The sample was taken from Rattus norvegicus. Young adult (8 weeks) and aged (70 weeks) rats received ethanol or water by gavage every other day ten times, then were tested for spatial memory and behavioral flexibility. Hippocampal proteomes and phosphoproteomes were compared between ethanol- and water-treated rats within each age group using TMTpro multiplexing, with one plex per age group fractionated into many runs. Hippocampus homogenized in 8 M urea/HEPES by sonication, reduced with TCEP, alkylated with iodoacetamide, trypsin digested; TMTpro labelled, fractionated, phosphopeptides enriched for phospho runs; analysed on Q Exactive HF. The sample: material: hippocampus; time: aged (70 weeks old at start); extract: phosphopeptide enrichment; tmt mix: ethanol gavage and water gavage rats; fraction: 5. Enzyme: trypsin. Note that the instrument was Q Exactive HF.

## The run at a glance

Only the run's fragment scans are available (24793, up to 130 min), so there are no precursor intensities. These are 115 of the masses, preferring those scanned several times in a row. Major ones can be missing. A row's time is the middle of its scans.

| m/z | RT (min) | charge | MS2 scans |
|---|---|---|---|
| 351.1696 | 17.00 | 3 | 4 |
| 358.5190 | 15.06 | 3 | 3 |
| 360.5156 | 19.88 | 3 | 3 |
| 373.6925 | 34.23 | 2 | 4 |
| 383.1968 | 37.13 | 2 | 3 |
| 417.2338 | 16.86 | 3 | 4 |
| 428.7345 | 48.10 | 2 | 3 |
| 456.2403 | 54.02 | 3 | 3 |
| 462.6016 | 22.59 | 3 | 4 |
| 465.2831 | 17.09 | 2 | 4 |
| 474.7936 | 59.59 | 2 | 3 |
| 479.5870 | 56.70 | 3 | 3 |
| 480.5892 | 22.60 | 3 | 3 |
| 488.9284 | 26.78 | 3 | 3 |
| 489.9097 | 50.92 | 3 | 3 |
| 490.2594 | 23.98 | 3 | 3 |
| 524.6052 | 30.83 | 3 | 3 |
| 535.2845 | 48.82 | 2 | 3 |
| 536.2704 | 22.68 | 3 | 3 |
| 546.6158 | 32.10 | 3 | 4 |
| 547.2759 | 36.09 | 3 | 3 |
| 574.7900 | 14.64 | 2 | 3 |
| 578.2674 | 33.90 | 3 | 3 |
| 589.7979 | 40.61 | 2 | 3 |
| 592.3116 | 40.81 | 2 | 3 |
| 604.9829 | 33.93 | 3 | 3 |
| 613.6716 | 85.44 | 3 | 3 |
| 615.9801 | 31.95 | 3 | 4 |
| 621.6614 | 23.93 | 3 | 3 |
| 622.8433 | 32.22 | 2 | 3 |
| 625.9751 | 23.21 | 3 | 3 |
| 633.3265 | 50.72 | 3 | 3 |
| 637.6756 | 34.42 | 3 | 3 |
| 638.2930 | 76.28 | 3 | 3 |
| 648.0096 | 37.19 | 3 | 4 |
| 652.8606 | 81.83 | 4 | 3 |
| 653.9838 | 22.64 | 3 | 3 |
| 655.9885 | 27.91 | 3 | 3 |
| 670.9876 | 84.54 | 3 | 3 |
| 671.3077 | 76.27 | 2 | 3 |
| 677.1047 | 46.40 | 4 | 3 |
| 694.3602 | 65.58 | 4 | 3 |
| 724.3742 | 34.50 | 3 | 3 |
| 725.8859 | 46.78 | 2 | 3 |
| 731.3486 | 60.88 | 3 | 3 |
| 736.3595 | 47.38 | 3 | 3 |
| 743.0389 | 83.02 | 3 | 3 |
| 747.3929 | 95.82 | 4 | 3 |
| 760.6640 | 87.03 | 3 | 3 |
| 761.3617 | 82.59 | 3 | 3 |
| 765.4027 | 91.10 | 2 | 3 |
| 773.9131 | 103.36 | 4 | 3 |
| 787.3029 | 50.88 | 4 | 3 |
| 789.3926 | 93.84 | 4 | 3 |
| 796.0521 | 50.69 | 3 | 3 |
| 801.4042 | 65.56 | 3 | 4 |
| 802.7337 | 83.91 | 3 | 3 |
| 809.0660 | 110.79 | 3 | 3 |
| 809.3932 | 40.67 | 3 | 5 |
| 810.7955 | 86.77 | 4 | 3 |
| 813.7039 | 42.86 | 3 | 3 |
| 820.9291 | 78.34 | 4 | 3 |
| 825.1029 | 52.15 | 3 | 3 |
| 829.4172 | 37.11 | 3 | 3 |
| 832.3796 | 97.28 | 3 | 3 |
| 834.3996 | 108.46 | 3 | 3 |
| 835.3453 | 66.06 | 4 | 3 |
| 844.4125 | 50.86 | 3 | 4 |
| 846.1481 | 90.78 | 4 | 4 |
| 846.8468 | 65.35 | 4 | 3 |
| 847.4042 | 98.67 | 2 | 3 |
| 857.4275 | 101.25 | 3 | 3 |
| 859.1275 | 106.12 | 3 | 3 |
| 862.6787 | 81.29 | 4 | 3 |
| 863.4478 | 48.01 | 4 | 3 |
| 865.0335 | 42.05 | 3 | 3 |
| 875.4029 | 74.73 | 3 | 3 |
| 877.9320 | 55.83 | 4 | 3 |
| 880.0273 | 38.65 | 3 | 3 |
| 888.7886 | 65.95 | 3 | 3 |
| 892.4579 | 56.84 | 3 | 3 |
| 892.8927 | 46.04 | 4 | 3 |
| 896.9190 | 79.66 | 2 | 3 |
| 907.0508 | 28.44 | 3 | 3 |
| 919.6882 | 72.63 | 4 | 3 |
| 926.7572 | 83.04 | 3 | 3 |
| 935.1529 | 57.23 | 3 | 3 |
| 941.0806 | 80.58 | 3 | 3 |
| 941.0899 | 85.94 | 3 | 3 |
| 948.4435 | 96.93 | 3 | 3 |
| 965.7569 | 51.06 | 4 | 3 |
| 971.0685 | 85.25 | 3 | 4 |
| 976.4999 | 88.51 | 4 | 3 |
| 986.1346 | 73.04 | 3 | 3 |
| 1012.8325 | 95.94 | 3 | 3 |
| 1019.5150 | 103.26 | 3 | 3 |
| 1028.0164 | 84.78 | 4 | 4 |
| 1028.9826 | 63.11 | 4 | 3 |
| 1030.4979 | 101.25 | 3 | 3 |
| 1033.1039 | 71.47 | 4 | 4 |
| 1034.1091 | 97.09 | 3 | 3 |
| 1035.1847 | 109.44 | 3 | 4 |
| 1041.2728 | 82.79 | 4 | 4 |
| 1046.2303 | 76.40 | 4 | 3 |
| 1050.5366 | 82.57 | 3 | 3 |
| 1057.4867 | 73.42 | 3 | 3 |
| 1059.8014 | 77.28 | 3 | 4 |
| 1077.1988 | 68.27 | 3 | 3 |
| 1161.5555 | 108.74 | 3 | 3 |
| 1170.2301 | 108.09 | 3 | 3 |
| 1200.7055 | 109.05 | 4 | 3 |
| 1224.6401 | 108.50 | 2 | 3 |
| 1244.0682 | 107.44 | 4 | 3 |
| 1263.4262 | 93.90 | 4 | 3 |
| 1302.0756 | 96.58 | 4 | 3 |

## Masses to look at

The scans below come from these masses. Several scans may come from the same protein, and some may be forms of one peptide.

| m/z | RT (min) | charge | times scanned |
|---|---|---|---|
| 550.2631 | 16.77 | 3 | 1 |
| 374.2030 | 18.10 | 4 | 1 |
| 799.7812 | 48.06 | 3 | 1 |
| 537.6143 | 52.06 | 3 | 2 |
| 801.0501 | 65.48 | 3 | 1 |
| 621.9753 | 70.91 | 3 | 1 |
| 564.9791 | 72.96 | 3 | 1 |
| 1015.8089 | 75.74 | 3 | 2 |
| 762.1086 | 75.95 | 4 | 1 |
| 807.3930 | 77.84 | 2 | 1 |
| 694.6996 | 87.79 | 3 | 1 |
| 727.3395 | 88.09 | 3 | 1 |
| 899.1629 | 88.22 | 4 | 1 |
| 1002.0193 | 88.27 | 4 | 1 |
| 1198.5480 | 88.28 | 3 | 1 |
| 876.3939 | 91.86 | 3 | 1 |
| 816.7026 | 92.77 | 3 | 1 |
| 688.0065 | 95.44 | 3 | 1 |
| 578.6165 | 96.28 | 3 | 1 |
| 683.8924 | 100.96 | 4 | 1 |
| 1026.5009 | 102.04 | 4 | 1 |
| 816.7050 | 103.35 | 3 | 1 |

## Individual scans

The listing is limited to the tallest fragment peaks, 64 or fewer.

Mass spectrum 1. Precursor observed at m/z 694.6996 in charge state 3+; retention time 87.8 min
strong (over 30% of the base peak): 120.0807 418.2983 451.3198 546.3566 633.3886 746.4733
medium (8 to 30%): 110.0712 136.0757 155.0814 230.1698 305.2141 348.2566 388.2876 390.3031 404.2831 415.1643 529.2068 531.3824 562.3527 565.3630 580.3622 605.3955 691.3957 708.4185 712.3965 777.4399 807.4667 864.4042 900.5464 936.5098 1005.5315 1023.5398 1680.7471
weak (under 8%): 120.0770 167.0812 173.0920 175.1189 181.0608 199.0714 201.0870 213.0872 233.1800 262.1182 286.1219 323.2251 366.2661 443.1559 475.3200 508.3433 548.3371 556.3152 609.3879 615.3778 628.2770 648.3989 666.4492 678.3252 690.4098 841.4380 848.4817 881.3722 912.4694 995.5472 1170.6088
Assignment: [TMTpro]-IQFNESFAEM[Oxidation]NK[TMTpro]
Reliability: high
Also possible: -
From: Cytochrome c oxidase subunit 4 isoform 1, mitochondrial (Cox4i1, P10888)
Peak assignments:
120.0807 → Imm-F
305.2141 → intact tag
390.3031 → a1
418.2983 → b1
451.3198 → y1
546.3566 → b2
548.3371 → y2-17
565.3630 → y2
648.3989 → y3-64
712.3965 → y3
777.4399 → y4-64
807.4667 → b4
841.4380 → y4
848.4817 → y5-64
912.4694 → y5
936.5098 → b5
995.5472 → a6
1005.5315 → b6-18
1023.5398 → b6
1170.6088 → b7

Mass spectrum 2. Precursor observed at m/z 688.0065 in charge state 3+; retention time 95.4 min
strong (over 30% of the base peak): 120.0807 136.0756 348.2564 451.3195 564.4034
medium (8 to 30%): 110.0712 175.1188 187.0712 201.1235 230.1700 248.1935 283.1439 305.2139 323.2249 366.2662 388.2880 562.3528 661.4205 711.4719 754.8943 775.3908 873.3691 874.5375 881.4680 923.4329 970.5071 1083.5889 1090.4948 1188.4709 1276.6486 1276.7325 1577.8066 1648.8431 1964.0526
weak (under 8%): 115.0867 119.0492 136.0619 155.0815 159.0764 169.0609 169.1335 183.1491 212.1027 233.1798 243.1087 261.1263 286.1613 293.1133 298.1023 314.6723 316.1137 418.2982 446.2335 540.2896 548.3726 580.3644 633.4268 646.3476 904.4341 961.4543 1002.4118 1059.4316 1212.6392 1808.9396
Assignment: [TMTpro]-S[Phospho]NTGEEGEYFLK[TMTpro]
Reliability: low
Also possible: [TMTpro]-SNT[Phospho]GEEGEYFLK[TMTpro] - low
These differ only in where the modification sits.
From: NOVA alternative splicing regulator 2 (Nova2, F1M4H5)
Peak assignments for the first candidate:
120.0807 → Imm-F
136.0756 → Imm-Y
159.0764 → TG internal
169.0609 → GE-18 internal
187.0712 → GE internal
293.1133 → EY internal
298.1023 → GEE-18 internal
305.2139 → intact tag
316.1137 → GEE internal
451.3195 → y1
564.4034 → y2
646.3476 → b4-98
711.4719 → y3
775.3908 → b5-98
873.3691 → b5
874.5375 → y4
904.4341 → b6-98
961.4543 → b7-98
1002.4118 → b6
1059.4316 → b7
1090.4948 → b8-98
1188.4709 → b8

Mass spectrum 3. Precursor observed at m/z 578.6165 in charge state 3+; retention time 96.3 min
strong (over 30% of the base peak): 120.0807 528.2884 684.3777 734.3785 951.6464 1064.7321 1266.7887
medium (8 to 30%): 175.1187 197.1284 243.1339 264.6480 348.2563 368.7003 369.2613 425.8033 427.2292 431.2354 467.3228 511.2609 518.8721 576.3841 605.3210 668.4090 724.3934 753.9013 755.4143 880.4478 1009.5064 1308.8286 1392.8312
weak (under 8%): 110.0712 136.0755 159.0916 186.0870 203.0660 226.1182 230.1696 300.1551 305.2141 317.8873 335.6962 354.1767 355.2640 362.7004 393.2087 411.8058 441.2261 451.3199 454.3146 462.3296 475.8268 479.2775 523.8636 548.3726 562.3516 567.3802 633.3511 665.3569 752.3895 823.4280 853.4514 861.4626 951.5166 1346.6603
Assignment: [TMTpro]-SSWS[Phospho]FAGVPGAQR
Reliability: high
Also possible: -
From: Farnesyl pyrophosphate synthase (Fdps, Q7TPK0)
Peak assignments:
120.0807 → Imm-F
159.0916 → Imm-W
175.1187 → y1
197.1284 → VP internal
226.1182 → PGA internal
264.6480 → y5(2+)
305.2141 → intact tag
354.1767 → PGAQ internal
431.2354 → y4
479.2775 → b2
511.2609 → y5-17
528.2884 → y5
665.3569 → b3
684.3777 → y7
734.3785 → b4-98
755.4143 → y8
1009.5064 → b7-98

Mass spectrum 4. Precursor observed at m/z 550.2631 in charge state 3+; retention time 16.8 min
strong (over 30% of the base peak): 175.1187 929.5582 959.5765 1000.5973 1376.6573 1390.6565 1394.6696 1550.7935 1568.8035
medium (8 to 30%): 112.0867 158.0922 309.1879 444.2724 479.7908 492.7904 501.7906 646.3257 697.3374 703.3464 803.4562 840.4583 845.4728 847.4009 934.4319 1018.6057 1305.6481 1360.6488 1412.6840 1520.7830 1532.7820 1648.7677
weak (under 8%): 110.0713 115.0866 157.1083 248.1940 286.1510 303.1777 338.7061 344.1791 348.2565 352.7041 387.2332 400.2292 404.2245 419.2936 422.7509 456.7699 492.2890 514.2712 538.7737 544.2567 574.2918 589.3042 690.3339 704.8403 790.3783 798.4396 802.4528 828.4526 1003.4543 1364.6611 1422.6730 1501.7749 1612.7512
Assignment: [TMTpro]-RSS[Phospho]SGSGGGGATGAR
Reliability: medium
Also possible: [TMTpro]-RS[Phospho]SSGSGGGGATGAR - very low
These differ only in where the modification sits.
From: CUE domain containing 1 (Cuedc1, Q5PQP8)
Peak assignments for the first candidate:
112.0867 → Imm-R-17
157.1083 → y1-18
158.0922 → y1-17
175.1187 → y1
286.1510 → y3-17
303.1777 → y3
309.1879 → b3-98(2+)
352.7041 → b4-98(2+)
404.2245 → y4
514.2712 → y6-18
538.7737 → b10-98(2+)
544.2567 → p-18(3+)
574.2918 → b11-98(2+)
589.3042 → y7
646.3257 → y8
697.3374 → b3-18
703.3464 → y9
790.3783 → y10
847.4009 → y11
934.4319 → y12
1003.4543 → b7
1305.6481 → b13-98
1648.7677 → p

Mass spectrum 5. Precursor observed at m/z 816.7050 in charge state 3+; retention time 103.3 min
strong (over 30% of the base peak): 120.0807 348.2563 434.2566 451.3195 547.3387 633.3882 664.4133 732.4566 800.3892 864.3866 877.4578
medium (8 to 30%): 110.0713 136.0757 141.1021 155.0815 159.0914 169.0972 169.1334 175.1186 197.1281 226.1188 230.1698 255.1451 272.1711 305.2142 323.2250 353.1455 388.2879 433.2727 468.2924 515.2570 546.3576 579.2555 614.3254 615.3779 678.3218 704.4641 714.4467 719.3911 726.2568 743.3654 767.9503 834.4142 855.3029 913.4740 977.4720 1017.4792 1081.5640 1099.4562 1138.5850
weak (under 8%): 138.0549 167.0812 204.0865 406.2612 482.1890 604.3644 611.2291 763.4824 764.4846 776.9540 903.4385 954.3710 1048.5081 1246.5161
Assignment: [TMTpro]-ELGDDC[Trioxidation]NFGPALGEVGEAM[Oxidation]R
Reliability: fairly high
Also possible: -
From: Endophilin-A1 (Sh3gl2, O35179)
Peak assignments:
120.0807 → Imm-F
175.1186 → y1
226.1188 → GPA internal
305.2142 → intact tag
406.2612 → a1
434.2566 → b1
515.2570 → y5-64
547.3387 → b2
579.2555 → y5
604.3644 → b3
614.3254 → y6-64
678.3218 → y6
719.3911 → b4
743.3654 → y7-64
800.3892 → y8-64
834.4142 → b5
864.3866 → y8
913.4740 → y9-64
977.4720 → y9
1048.5081 → y10
1081.5640 → y11-64
1099.4562 → b7
1138.5850 → y12-64
1246.5161 → b8

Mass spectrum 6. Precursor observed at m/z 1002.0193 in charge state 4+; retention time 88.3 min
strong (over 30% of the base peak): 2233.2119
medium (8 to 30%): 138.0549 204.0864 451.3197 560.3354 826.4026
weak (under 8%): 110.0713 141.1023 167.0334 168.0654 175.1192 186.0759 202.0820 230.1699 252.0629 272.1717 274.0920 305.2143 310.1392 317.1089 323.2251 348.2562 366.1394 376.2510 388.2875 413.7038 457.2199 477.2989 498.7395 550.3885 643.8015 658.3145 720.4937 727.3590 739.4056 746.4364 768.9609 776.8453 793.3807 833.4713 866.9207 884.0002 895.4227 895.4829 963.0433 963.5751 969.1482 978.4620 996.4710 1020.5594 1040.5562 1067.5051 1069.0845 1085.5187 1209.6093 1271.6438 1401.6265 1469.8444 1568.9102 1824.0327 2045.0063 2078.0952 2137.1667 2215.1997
Assignment: [TMTpro]-ATT[Phospho]PASTANSDVSAIPPDTPSK[TMTpro]EDNEGLVK[TMTpro]
Reliability: fairly high
Also possible: -
From: C-Jun-amino-terminal kinase-interacting protein 4 (Spag9, A0A0G2K6E8)
Peak assignments:
305.2143 → intact tag
310.1392 → PPD internal
317.1089 → NSD internal
348.2562 → a1
376.2510 → b1
451.3197 → y1
477.2989 → b2
550.3885 → y2
560.3354 → b3-98
658.3145 → b3
720.4937 → y4
746.4364 → PSK[TMTpro]E internal
826.4026 → b5
895.4227 → b6-18
963.0433 → y12(2+)
963.5751 → y6
996.4710 → b7-18
1020.5594 → y13(2+)
1067.5051 → b8-18
1069.0845 → y14(2+)
1085.5187 → b8
1401.6265 → b11
1824.0327 → y11
2137.1667 → y14

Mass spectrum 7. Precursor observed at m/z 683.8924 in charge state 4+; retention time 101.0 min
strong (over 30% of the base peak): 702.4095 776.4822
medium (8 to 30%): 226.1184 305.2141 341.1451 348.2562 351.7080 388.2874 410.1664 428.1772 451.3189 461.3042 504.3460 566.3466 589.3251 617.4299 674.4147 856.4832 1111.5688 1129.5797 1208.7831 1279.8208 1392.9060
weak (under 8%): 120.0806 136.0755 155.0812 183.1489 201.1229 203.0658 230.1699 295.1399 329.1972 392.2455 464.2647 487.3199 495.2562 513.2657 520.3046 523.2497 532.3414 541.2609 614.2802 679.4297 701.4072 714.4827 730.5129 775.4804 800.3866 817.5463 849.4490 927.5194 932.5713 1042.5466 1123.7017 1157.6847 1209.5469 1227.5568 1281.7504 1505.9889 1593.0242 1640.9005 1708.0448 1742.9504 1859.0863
Assignment: [TMTpro]-SQS[Phospho]LPGADSLLAK[TMTpro]PIDK[TMTpro]
Reliability: high
Also possible: -
From: Transformation/transcription domain-associated protein (Trrap, A0ABK0M266)
Peak assignments:
155.0812 → PG internal
201.1229 → SL internal
203.0658 → DS internal
226.1184 → PGA internal
305.2141 → intact tag
341.1451 → PGAD internal
392.2455 → b1
428.1772 → PGADS internal
451.3189 → y1
504.3460 → AK[TMTpro] internal
520.3046 → b2
541.2609 → PGADSL internal
566.3466 → y2
589.3251 → b3-98
617.4299 → LAK[TMTpro] internal
679.4297 → y3
702.4095 → b4-98
714.4827 → LAK[TMTpro]P internal
730.5129 → LLAK[TMTpro] internal
776.4822 → y4
800.3866 → b4
856.4832 → b6-98
927.5194 → b7-98
1042.5466 → b8-98
1129.5797 → b9-98
1208.7831 → y5
1209.5469 → b9-18
1227.5568 → b9
1279.8208 → y6
1392.9060 → y7
1505.9889 → y8
1593.0242 → y9
1708.0448 → y10
1859.0863 → b13-98

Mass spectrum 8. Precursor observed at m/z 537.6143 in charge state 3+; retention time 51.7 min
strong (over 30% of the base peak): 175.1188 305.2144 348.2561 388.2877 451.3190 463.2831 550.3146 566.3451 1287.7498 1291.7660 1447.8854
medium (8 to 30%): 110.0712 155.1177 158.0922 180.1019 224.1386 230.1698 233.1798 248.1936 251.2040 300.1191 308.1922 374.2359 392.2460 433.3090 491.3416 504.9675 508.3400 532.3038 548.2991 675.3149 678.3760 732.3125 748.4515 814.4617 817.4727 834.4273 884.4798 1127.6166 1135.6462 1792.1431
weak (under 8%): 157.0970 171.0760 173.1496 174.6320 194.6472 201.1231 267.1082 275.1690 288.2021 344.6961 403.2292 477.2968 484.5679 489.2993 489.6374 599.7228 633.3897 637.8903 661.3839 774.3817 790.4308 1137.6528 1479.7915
Assignment: [TMTpro]-SASQS[Phospho]SLDK[TMTpro]
Reliability: low
Also possible: [TMTpro]-SASQSS[Phospho]LDK[TMTpro] - low
These differ only in where the modification sits.
From: C-Jun-amino-terminal kinase-interacting protein 4 (Spag9, A0A0G2K6E8)
Peak assignments for the first candidate:
305.2144 → intact tag
392.2460 → b1
433.3090 → y1-18
451.3190 → y1
463.2831 → b2
532.3038 → b3-18
550.3146 → b3
566.3451 → y2
678.3760 → b4
748.4515 → y4-18
834.4273 → b6-98

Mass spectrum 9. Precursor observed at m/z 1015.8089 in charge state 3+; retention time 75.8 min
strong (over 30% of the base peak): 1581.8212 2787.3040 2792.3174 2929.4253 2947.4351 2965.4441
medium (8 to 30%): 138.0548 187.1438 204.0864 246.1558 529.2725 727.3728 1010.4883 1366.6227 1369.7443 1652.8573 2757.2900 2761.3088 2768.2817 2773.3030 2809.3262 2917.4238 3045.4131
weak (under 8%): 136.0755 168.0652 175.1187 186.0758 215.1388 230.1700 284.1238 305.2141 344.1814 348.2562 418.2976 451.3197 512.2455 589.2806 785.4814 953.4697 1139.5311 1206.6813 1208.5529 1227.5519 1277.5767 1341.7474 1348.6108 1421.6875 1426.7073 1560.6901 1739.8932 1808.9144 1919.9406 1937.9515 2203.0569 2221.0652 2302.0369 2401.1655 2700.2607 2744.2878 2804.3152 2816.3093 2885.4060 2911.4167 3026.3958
Assignment: [TMTpro]-IVERPYSGYPDASS[Phospho]EGPEPTPGEAR
Reliability: fairly high
Also possible: [TMTpro]-IVERPYSGYPDAS[Phospho]SEGPEPTPGEAR - very low
These differ only in where the modification sits.
From: Caveolae-associated protein 1 (Cavin1, P85125)
Peak assignments for the first candidate:
136.0755 → Imm-Y
175.1187 → y1
246.1558 → y2
284.1238 → PDA internal
305.2141 → intact tag
418.2976 → b1
512.2455 → y5-17
529.2725 → y5
727.3728 → y7
785.4814 → b4-17
953.4697 → y9
1010.4883 → y10
1139.5311 → y11
1206.6813 → b8
1208.5529 → b19(2+)
1341.7474 → a9
1366.6227 → y14-98
1369.7443 → b9
1581.8212 → b11
1652.8573 → b12
1739.8932 → b13
1808.9144 → b14-98
1937.9515 → b15-98
2221.0652 → b18-98
2302.0369 → b18-17
2773.3030 → b24-98
3045.4131 → p

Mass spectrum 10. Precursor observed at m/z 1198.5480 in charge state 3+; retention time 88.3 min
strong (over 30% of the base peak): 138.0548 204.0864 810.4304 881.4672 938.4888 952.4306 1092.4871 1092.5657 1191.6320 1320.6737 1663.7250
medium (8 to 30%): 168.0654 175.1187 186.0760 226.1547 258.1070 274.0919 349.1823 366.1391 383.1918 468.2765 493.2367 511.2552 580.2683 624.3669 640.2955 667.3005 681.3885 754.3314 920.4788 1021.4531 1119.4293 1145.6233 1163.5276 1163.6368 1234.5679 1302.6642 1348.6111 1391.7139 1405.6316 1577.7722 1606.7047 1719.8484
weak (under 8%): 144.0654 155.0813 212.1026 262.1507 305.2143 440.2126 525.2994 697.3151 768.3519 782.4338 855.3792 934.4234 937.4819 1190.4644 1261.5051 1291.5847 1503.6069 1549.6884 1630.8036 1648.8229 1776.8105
Assignment: [TMTpro]-YGVGEAGPGVEAGEAALGGGSGGGAAAS[Phospho]PTSSSGSSSR
Reliability: high
Also possible: -
From: Histamine H3 receptor (Hrh3, Q9QYN8)
Peak assignments:
155.0813 → GP internal
175.1187 → y1
212.1026 → GPG internal
258.1070 → GEA internal
262.1507 → y2
305.2143 → intact tag
349.1823 → y3
383.1918 → PGVE internal
468.2765 → b1
493.2367 → y5
525.2994 → b2
580.2683 → y6
624.3669 → b3
667.3005 → y7
681.3885 → b4
754.3314 → y8
782.4338 → a5
810.4304 → b5
855.3792 → y9
881.4672 → b6
920.4788 → b7-18
934.4234 → y10-18
938.4888 → b7
952.4306 → y10
1021.4531 → y11-98
1092.4871 → y12-98
1092.5657 → b9
1119.4293 → y11
1163.5276 → y13-98
1163.6368 → a10
1190.4644 → y12
1191.6320 → b10
1234.5679 → y14-98
1261.5051 → y13
1291.5847 → y15-98
1302.6642 → b11-18
1320.6737 → b11
1348.6111 → y16-98
1391.7139 → b12
1405.6316 → y17-98
1503.6069 → y17
1549.6884 → y19-98
1577.7722 → b14
1606.7047 → y20-98
1630.8036 → b15-18
1648.8229 → b15
1663.7250 → y21-98
1719.8484 → b16
1776.8105 → y22-98

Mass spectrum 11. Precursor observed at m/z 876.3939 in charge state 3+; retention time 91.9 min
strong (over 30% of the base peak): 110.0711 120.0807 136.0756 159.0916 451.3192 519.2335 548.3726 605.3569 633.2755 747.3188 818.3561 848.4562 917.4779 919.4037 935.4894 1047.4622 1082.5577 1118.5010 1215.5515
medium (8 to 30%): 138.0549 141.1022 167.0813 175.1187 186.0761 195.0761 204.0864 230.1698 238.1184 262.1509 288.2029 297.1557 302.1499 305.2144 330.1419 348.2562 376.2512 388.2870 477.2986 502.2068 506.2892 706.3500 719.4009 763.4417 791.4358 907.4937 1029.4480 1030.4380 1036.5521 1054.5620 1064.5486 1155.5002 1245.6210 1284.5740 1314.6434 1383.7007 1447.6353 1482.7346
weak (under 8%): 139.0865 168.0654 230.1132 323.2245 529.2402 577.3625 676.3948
Assignment: [TMTpro]-ATQWGSFYS[Phospho]PAQTANNPC[Carbamidomethyl]SR
Reliability: high
Also possible: -
From: KIAA1549 homolog (Kiaa1549, D3Z9D0)
Peak assignments:
120.0807 → Imm-F
136.0756 → Imm-Y
159.0916 → Imm-W
175.1187 → y1
230.1132 → TQ internal
262.1509 → y2
297.1557 → PAQ internal
305.2144 → intact tag
348.2562 → a1
376.2512 → b1
477.2986 → b2
502.2068 → y4-17
519.2335 → y4
577.3625 → a3
605.3569 → b3
633.2755 → y5
747.3188 → y6
763.4417 → a4
791.4358 → b4
818.3561 → y7
848.4562 → b5
907.4937 → a6
917.4779 → b6-18
919.4037 → y8
935.4894 → b6
1029.4480 → y9-18
1030.4380 → y9-17
1047.4622 → y9
1054.5620 → a7
1064.5486 → b7-18
1082.5577 → b7
1118.5010 → y10
1215.5515 → y11
1245.6210 → b8
1284.5740 → y12-98
1314.6434 → b9-98
1447.6353 → y13-98
1482.7346 → b11-98

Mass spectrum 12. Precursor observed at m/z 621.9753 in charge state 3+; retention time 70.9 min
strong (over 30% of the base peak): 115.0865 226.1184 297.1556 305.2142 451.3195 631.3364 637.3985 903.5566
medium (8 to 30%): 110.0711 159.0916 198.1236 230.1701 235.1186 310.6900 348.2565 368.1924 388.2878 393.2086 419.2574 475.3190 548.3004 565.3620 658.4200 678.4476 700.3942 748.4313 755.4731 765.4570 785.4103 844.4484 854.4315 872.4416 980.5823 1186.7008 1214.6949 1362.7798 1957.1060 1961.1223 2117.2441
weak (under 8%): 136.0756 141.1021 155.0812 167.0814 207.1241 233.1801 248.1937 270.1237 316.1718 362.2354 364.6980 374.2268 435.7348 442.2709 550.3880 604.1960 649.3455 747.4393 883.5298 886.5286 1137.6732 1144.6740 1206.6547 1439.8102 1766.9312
Assignment: [TMTpro]-GGET[Phospho]PGSEQWK[TMTpro]
Reliability: high
Also possible: -
From: C-Jun-amino-terminal kinase-interacting protein 4 (Spag9, A0A0G2K6E8)
Peak assignments:
159.0916 → Imm-W
305.2142 → intact tag
310.6900 → y2-17(2+)
362.2354 → b1
419.2574 → b2
451.3195 → y1
548.3004 → b3
631.3364 → b4-98
637.3985 → y2
748.4313 → y3-17
765.4570 → y3
785.4103 → b6-98
872.4416 → b7-98

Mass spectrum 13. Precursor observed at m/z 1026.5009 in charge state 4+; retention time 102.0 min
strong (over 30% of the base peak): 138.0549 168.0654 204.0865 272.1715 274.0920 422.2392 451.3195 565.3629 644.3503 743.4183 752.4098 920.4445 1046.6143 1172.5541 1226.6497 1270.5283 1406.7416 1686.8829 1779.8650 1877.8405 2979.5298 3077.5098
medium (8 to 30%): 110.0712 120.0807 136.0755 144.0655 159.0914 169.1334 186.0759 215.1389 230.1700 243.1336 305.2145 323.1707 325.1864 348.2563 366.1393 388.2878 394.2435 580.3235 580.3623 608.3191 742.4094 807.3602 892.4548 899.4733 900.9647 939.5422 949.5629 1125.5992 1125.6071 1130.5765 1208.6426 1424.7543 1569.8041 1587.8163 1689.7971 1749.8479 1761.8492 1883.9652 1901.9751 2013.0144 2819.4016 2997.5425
Assignment: [TMTpro]-AHMVPVGETPTYVNTQPVPPQVWPAATSSTESS[Phospho]PR
Reliability: low
Also possible: [TMTpro]-AHMVPVGETPTYVNTQPVPPQVWPAATS[Phospho]STESSPR - very low; [TMTpro]-AHMVPVGETPTYVNTQPVPPQVWPAATSS[Phospho]TESSPR - very low; [TMTpro]-AHMVPVGETPTYVNTQPVPPQVWPAATSSTES[Phospho]SPR - very low
These differ only in where the modification sits.
From: SHC-transforming protein 3 (Shc3, O70143), if the peptide is right
Peak assignments for the first candidate:
110.0712 → Imm-H
136.0755 → Imm-Y
159.0914 → Imm-W
272.1715 → y2
305.2145 → intact tag
323.1707 → PPQ internal
325.1864 → QPV internal
348.2563 → a1
422.2392 → QPVP internal
608.3191 → PPQVW internal
644.3503 → b3
743.4183 → b4
892.4548 → b14-17(2+)
900.9647 → b14(2+)
939.5422 → b6
1125.6071 → b8
1172.5541 → y12-98
1208.6426 → b9-18
1226.6497 → b9
1270.5283 → y12
1406.7416 → b11-18
1424.7543 → b11
1569.8041 → b12-18
1587.8163 → b12
1686.8829 → b13
1779.8650 → y17-98
1877.8405 → y17
1883.9652 → b15-18
1901.9751 → b15
2013.0144 → b16-17

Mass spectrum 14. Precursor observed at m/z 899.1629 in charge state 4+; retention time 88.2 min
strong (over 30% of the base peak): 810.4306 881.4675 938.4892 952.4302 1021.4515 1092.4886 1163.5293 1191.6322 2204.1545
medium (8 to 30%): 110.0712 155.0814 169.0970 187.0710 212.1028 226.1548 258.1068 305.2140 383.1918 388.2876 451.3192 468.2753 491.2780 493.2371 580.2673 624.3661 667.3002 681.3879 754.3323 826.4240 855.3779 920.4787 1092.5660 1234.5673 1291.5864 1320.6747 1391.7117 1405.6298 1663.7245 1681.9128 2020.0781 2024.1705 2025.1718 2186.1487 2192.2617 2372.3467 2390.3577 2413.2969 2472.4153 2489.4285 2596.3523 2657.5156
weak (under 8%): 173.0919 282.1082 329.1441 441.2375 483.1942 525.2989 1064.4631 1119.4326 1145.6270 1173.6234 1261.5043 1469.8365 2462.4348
Same neutral mass as scan 10, in a different charge state and at about the same time. The peaks in common include that scan's y5, y6, y7, y8, y9, y10, y11 and y13.
Assignment: [TMTpro]-YGVGEAGPGVEAGEAALGGGSGGGAAAS[Phospho]PTSSSGSSSR
Reliability: high
Also possible: -
From: Histamine H3 receptor (Hrh3, Q9QYN8)
Peak assignments:
155.0814 → GP internal
187.0710 → GE internal
212.1028 → GPG internal
258.1068 → GEA internal
305.2140 → intact tag
329.1441 → AGEA internal
383.1918 → PGVE internal
468.2753 → b1
493.2371 → y5
525.2989 → b2
580.2673 → y6
624.3661 → b3
667.3002 → y7
681.3879 → b4
754.3323 → y8
810.4306 → b5
855.3779 → y9
881.4675 → b6
920.4787 → b7-18
938.4892 → b7
952.4302 → y10
1021.4515 → y11-98
1092.4886 → y12-98
1092.5660 → b9
1119.4326 → y11
1163.5293 → y13-98
1173.6234 → b10-18
1191.6322 → b10
1234.5673 → y14-98
1261.5043 → y13
1291.5864 → y15-98
1320.6747 → b11
1391.7117 → b12
1405.6298 → y17-98
1663.7245 → y21-98

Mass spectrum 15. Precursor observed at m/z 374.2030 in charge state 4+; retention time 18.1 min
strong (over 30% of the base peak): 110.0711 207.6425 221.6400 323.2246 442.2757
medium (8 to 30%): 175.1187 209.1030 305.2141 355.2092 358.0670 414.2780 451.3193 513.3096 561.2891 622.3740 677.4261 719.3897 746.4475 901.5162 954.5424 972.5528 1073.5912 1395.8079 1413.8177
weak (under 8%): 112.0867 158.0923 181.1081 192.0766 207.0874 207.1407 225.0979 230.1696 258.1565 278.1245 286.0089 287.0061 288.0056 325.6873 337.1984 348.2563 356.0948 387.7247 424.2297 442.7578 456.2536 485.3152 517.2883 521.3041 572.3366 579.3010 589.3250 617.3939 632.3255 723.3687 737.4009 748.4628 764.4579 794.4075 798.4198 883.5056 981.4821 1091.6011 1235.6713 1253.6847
Assignment: unassigned

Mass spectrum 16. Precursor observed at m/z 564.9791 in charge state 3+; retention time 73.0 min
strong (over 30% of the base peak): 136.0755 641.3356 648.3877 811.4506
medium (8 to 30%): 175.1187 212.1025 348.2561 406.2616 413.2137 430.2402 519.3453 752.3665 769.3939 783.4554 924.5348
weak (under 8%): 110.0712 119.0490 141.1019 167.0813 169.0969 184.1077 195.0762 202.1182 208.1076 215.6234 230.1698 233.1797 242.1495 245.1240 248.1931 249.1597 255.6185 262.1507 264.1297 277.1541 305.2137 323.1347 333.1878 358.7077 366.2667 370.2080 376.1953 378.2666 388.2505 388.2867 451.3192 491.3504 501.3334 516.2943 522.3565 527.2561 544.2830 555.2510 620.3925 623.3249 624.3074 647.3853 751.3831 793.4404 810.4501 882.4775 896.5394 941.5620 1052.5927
Assignment: [TMTpro]-TIEYLQPNPASR
Reliability: high
Also possible: -
From: Endophilin-A1 (Sh3gl2, O35179) (or a close relative)
Peak assignments:
136.0755 → Imm-Y
141.1019 → PA-28 internal
169.0969 → PA internal
175.1187 → y1
184.1077 → PN-28 internal
212.1025 → PN internal
215.6234 → y4(2+)
242.1495 → LQ internal
245.1240 → y2-17
249.1597 → YL-28 internal
262.1507 → y2
264.1297 → y5-17(2+)
277.1541 → YL internal
305.2137 → intact tag
333.1878 → y3
376.1953 → y7-18(2+)
378.2666 → a1
406.2616 → b1
413.2137 → y4-17
430.2402 → y4
491.3504 → a2
501.3334 → b2-18
519.3453 → b2
527.2561 → y5-17
544.2830 → y5
620.3925 → a3
623.3249 → y6-18
624.3074 → y6-17
641.3356 → y6
648.3877 → b3
751.3831 → y7-18
752.3665 → y7-17
769.3939 → y7
783.4554 → a4
793.4404 → b4-18
811.4506 → b4
882.4775 → y8
896.5394 → a5
924.5348 → b5
1052.5927 → b6

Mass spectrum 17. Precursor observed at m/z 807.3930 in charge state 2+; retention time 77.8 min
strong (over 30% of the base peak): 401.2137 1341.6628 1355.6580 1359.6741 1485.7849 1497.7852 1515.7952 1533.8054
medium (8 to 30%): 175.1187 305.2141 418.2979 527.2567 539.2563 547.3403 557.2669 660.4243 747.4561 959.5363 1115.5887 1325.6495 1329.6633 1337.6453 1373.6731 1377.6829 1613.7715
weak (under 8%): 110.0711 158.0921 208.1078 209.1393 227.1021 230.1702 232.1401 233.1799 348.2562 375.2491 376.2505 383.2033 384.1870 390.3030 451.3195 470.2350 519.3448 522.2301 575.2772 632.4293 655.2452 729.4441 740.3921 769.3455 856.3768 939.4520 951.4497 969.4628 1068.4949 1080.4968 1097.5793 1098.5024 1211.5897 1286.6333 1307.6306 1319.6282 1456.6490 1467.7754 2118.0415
Assignment: [TMTpro]-LEISPDSS[Phospho]PER
Reliability: fairly high
Also possible: -
From: Isoform 2 of Plakophilin-2 (Pkp2, F1M7L9-2)
Peak assignments:
158.0921 → y1-17
175.1187 → y1
305.2141 → intact tag
383.2033 → y3-18
384.1870 → y3-17
390.3030 → a1
401.2137 → y3
418.2979 → b1
470.2350 → y4-98
519.3448 → a2
547.3403 → b2
557.2669 → y5-98
632.4293 → a3
655.2452 → y5
660.4243 → b3
729.4441 → b4-18
747.4561 → b4
769.3455 → y7-98
856.3768 → y8-98
959.5363 → b6
969.4628 → y9-98
1098.5024 → y10-98
1115.5887 → b8-98
1613.7715 → p

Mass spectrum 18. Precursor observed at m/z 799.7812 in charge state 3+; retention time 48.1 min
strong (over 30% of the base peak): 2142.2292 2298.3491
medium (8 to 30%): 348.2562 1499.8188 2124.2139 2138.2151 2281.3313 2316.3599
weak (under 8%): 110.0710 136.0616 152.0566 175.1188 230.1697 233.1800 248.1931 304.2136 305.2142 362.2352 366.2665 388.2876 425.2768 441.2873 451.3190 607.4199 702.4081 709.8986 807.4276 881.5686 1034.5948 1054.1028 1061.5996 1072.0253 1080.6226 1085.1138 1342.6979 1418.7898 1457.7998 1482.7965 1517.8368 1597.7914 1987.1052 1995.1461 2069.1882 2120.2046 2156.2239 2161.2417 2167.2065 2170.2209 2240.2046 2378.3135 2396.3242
Assignment: [TMTpro]-GSK[TMTpro]PSASSAS[Phospho]LEK[TMTpro]R
Reliability: very low
Also possible: [TMTpro]-GSK[TMTpro]PSASS[Phospho]ASLEK[TMTpro]R - very low; [TMTpro]-GSK[TMTpro]PSAS[Phospho]SASLEK[TMTpro]R - very low; [TMTpro]-GSK[TMTpro]PS[Phospho]ASSASLEK[TMTpro]R - very low
These differ only in where the modification sits.
From: Histamine H3 receptor (Hrh3, Q9QYN8)
Peak assignments for the first candidate:
175.1188 → y1
304.2136 → y2(2+)
305.2142 → intact tag
362.2352 → b1
425.2768 → y4(2+)
441.2873 → b3(2+)
607.4199 → y2
709.8986 → y11-98(2+)
881.5686 → b3
1418.7898 → y11-98

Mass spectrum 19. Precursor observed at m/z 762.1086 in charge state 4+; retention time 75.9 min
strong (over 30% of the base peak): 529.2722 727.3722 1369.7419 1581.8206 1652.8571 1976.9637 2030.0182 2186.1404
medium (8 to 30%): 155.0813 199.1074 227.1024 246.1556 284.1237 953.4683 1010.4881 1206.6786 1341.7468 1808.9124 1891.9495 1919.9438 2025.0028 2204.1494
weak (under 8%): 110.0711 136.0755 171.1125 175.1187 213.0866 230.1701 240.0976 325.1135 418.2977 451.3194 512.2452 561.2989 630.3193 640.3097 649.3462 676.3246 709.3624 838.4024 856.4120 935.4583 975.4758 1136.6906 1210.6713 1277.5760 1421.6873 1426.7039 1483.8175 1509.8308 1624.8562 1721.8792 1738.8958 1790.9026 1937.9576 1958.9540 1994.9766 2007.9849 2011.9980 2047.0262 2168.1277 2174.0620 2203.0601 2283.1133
Same neutral mass as scan 9, at another charge and at about the same time. A modification may sit on another residue here, which would move the fragments between the two sites. Shared peaks include scan 9's b11, b12, y1, y2, y5, y7, y9 and y10.
Assignment: [TMTpro]-IVERPYSGYPDAS[Phospho]SEGPEPTPGEAR
Reliability: low
Also possible: [TMTpro]-IVERPYSGYPDASS[Phospho]EGPEPTPGEAR - low
These differ only in where the modification sits.
From: Caveolae-associated protein 1 (Cavin1, P85125)
Peak assignments for the first candidate:
136.0755 → Imm-Y
155.0813 → GP internal
171.1125 → PT-28 internal
175.1187 → y1
199.1074 → PT internal
213.0866 → PD internal
227.1024 → PE internal
246.1556 → y2
284.1237 → PDA internal
418.2977 → b1
512.2452 → y5-17
529.2722 → y5
630.3193 → y6
709.3624 → y7-18
727.3722 → y7
838.4024 → y8-18
856.4120 → y8
935.4583 → y9-18
953.4683 → y9
1010.4881 → y10
1206.6786 → b8
1341.7468 → a9
1369.7419 → b9
1581.8206 → b11
1624.8562 → a12
1652.8571 → b12
1721.8792 → b13-98
1808.9124 → b14-98
1937.9576 → b15-98
1994.9766 → b16-98

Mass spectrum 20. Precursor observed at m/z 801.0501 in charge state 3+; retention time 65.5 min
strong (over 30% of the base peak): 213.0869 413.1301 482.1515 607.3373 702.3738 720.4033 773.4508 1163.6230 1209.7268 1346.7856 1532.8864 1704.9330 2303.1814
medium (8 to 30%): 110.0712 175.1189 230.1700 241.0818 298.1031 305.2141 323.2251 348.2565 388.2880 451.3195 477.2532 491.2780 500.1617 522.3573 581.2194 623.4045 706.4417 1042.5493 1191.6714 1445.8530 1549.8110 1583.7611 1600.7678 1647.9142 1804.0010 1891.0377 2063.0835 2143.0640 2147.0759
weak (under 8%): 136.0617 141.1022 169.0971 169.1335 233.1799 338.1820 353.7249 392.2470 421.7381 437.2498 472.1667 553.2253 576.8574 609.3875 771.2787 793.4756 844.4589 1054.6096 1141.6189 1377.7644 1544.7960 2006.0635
Assignment: [Acetyl]-S[Phospho]EGDSVGDSVHGK[TMTpro]PSVVYR
Reliability: high
Also possible: -
From: Protein RER1 (Rer1, Q498C8)
Peak assignments:
110.0712 → Imm-H
175.1189 → y1
241.0818 → b2-98
298.1031 → b3-98
305.2141 → intact tag
338.1820 → y2
413.1301 → b4-98
437.2498 → y3
500.1617 → b5-98
576.8574 → y7(2+)
720.4033 → y6
771.2787 → b8-98
844.4589 → y13-17(2+)
1209.7268 → y8
1346.7856 → y9
1445.8530 → y10
1532.8864 → y11
1583.7611 → b13-98
1647.9142 → y12
1704.9330 → y13
1804.0010 → y14
1891.0377 → y15
2006.0635 → y16
2063.0835 → y17

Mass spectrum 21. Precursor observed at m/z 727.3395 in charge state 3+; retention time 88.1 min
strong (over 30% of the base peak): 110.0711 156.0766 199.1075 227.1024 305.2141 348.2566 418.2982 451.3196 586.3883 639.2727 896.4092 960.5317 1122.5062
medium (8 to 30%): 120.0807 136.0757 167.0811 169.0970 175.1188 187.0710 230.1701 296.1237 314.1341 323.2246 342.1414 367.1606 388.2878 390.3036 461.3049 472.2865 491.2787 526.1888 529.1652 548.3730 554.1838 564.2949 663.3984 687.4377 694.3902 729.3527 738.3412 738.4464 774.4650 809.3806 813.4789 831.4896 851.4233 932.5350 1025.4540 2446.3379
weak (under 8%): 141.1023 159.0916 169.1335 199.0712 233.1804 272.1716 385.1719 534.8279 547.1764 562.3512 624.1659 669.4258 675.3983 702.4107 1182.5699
Assignment: [TMTpro]-LPATSGEPES[Phospho]AVISN[Deamidated]GEH
Reliability: medium
Also possible: -
From: Hydroxymethylglutaryl-CoA synthase, cytoplasmic (Hmgcs1, P17425), if the peptide is right
Peak assignments:
110.0711 → Imm-H
141.1023 → PA-28 internal
156.0766 → y1
169.0970 → PA internal
187.0710 → GE internal
199.1075 → EP-28 internal
227.1024 → EP internal
305.2141 → intact tag
342.1414 → y3
390.3036 → a1
418.2982 → b1
526.1888 → y5-18
586.3883 → b3
639.2727 → y6-18
669.4258 → b4-18
687.4377 → b4
738.3412 → y7-18
774.4650 → b5
809.3806 → y8-18
813.4789 → b6-18
831.4896 → b6
896.4092 → y9-98
932.5350 → a7
960.5317 → b7
1025.4540 → y10-98
1122.5062 → y11-98

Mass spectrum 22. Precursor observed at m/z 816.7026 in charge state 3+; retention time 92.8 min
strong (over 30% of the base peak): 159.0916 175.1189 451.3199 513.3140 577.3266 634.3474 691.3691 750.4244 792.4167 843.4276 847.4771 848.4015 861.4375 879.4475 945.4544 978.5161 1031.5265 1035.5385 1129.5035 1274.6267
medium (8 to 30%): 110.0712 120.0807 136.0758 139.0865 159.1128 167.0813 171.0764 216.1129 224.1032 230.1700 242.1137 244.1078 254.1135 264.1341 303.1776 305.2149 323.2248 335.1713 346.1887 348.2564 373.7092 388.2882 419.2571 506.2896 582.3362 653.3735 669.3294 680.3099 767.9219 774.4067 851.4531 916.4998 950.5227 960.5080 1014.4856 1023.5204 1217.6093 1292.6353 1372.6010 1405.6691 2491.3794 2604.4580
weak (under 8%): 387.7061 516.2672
Assignment: [TMTpro]-NSAGGTSVGWDS[Phospho]PPAS[Phospho]PLQR
Reliability: high
Also possible: -
From: Alpha-1-syntrophin (Snta1, A0A8J8Y1B9)
Peak assignments:
159.0916 → Imm-W
175.1189 → y1
216.1129 → GW-28 internal
244.1078 → GW internal
303.1776 → y2
305.2149 → intact tag
419.2571 → b1
506.2896 → b2
513.3140 → y4
577.3266 → b3
582.3362 → y5-98
634.3474 → b4
653.3735 → y6-98
680.3099 → y5
691.3691 → b5
750.4244 → y7-98
774.4067 → b6-18
792.4167 → b6
847.4771 → y8-98
848.4015 → y7
851.4531 → a7
861.4375 → b7-18
879.4475 → b7
945.4544 → y8
950.5227 → a8
960.5080 → b8-18
978.5161 → b8
1014.4856 → y9-98
1035.5385 → b9
1129.5035 → y10-98
1372.6010 → y12-98
1405.6691 → b12-98

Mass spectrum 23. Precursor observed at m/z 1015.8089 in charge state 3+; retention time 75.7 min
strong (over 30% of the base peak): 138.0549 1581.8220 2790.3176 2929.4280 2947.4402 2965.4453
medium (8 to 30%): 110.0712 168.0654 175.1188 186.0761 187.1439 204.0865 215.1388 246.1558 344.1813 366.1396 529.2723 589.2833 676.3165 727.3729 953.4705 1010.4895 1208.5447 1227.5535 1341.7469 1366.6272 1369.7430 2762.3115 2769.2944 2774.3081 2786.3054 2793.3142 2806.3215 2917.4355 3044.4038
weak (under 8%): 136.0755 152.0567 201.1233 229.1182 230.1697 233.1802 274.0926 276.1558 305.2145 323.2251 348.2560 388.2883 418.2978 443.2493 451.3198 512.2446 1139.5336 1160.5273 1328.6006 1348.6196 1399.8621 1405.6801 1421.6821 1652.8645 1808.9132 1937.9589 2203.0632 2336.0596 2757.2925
The same precursor as scan 9 and at about the same time. The peaks in common include that scan's b19(2+), y1, y2, y5, y7, y9, y10 and y11.
Assignment: [TMTpro]-IVERPYSGYPDASS[Phospho]EGPEPTPGEAR
Reliability: low
Also possible: [TMTpro]-IVERPYSGYPDAS[Phospho]SEGPEPTPGEAR - low
These differ only in where the modification sits.
From: Caveolae-associated protein 1 (Cavin1, P85125)
Peak assignments for the first candidate:
136.0755 → Imm-Y
175.1188 → y1
246.1558 → y2
305.2145 → intact tag
418.2978 → b1
512.2446 → y5-17
529.2723 → y5
727.3729 → y7
953.4705 → y9
1010.4895 → y10
1139.5336 → y11
1208.5447 → b19(2+)
1341.7469 → a9
1366.6272 → y14-98
1369.7430 → b9
1581.8220 → b11
1652.8645 → b12
1808.9132 → b14-98
1937.9589 → b15-98

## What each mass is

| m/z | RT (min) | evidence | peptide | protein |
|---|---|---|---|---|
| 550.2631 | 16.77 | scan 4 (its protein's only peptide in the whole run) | [TMTpro]-RSS[Phospho]SGSGGGGATGAR (site uncertain) | Cuedc1 (rests on one peptide) |
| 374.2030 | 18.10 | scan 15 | unknown | - |
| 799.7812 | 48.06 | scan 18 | [TMTpro]-GSK[TMTpro]PSASSAS[Phospho]LEK[TMTpro]R (site uncertain) | Hrh3 |
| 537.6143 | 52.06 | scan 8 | [TMTpro]-SASQS[Phospho]SLDK[TMTpro] (site uncertain) | Spag9 |
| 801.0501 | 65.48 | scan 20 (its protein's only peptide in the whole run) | [Acetyl]-S[Phospho]EGDSVGDSVHGK[TMTpro]PSVVYR | Rer1 (rests on one peptide) |
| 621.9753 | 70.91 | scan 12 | [TMTpro]-GGET[Phospho]PGSEQWK[TMTpro] | Spag9 |
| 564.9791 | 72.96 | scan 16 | [TMTpro]-TIEYLQPNPASR | Sh3gl2 (or a close relative) |
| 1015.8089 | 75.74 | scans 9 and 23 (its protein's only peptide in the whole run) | [TMTpro]-IVERPYSGYPDASS[Phospho]EGPEPTPGEAR (site uncertain) | Cavin1 (rests on one peptide) |
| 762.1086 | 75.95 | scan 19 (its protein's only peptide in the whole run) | [TMTpro]-IVERPYSGYPDAS[Phospho]SEGPEPTPGEAR (site uncertain) | Cavin1 (rests on one peptide) |
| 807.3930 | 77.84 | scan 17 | [TMTpro]-LEISPDSS[Phospho]PER | Pkp2 |
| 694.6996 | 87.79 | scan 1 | [TMTpro]-IQFNESFAEM[Oxidation]NK[TMTpro] | Cox4i1 |
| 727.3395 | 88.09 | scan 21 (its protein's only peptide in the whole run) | [TMTpro]-LPATSGEPES[Phospho]AVISN[Deamidated]GEH (uncertain) | Hmgcs1, if the peptide is right (rests on one peptide) |
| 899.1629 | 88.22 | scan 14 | [TMTpro]-YGVGEAGPGVEAGEAALGGGSGGGAAAS[Phospho]PTSSSGSSSR | Hrh3 |
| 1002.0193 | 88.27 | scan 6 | [TMTpro]-ATT[Phospho]PASTANSDVSAIPPDTPSK[TMTpro]EDNEGLVK[TMTpro] | Spag9 |
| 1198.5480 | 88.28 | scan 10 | [TMTpro]-YGVGEAGPGVEAGEAALGGGSGGGAAAS[Phospho]PTSSSGSSSR | Hrh3 |
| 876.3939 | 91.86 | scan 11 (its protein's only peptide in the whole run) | [TMTpro]-ATQWGSFYS[Phospho]PAQTANNPC[Carbamidomethyl]SR | KIAA1549 homolog (D3Z9D0) (rests on one peptide) |
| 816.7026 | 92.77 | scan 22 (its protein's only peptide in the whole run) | [TMTpro]-NSAGGTSVGWDS[Phospho]PPAS[Phospho]PLQR | Snta1 (rests on one peptide) |
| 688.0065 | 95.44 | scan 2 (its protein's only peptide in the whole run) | [TMTpro]-S[Phospho]NTGEEGEYFLK[TMTpro] (site uncertain) | Nova2 (rests on one peptide) |
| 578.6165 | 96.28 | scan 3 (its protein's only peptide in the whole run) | [TMTpro]-SSWS[Phospho]FAGVPGAQR | Fdps (rests on one peptide) |
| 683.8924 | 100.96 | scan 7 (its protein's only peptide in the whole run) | [TMTpro]-SQS[Phospho]LPGADSLLAK[TMTpro]PIDK[TMTpro] | Trrap (rests on one peptide) |
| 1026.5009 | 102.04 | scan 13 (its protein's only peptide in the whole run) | [TMTpro]-AHMVPVGETPTYVNTQPVPPQVWPAATSSTESS[Phospho]PR (only a guess) | Shc3, if the peptide is right (rests on one peptide) |
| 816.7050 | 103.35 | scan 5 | [TMTpro]-ELGDDC[Trioxidation]NFGPALGEVGEAM[Oxidation]R | Sh3gl2 |

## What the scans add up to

- Scans 5 and 16: 2 peptides of Endophilin-A1 (Sh3gl2, O35179). These scans cover residues 54-65 and 103-122 of its 352 residues. 1 of the peptides could also come from a close relative.
- Scans 6, 8 and 12: 3 peptides of C-Jun-amino-terminal kinase-interacting protein 4 (Spag9, A0A0G2K6E8). These scans cover residues 223-233, 274-303 and 732-740 of its 1352 residues.
- Scans 10, 14 and 18: 2 peptides of Histamine H3 receptor (Hrh3, Q9QYN8). These scans cover residues 275-312 and 323-336 of its 445 residues.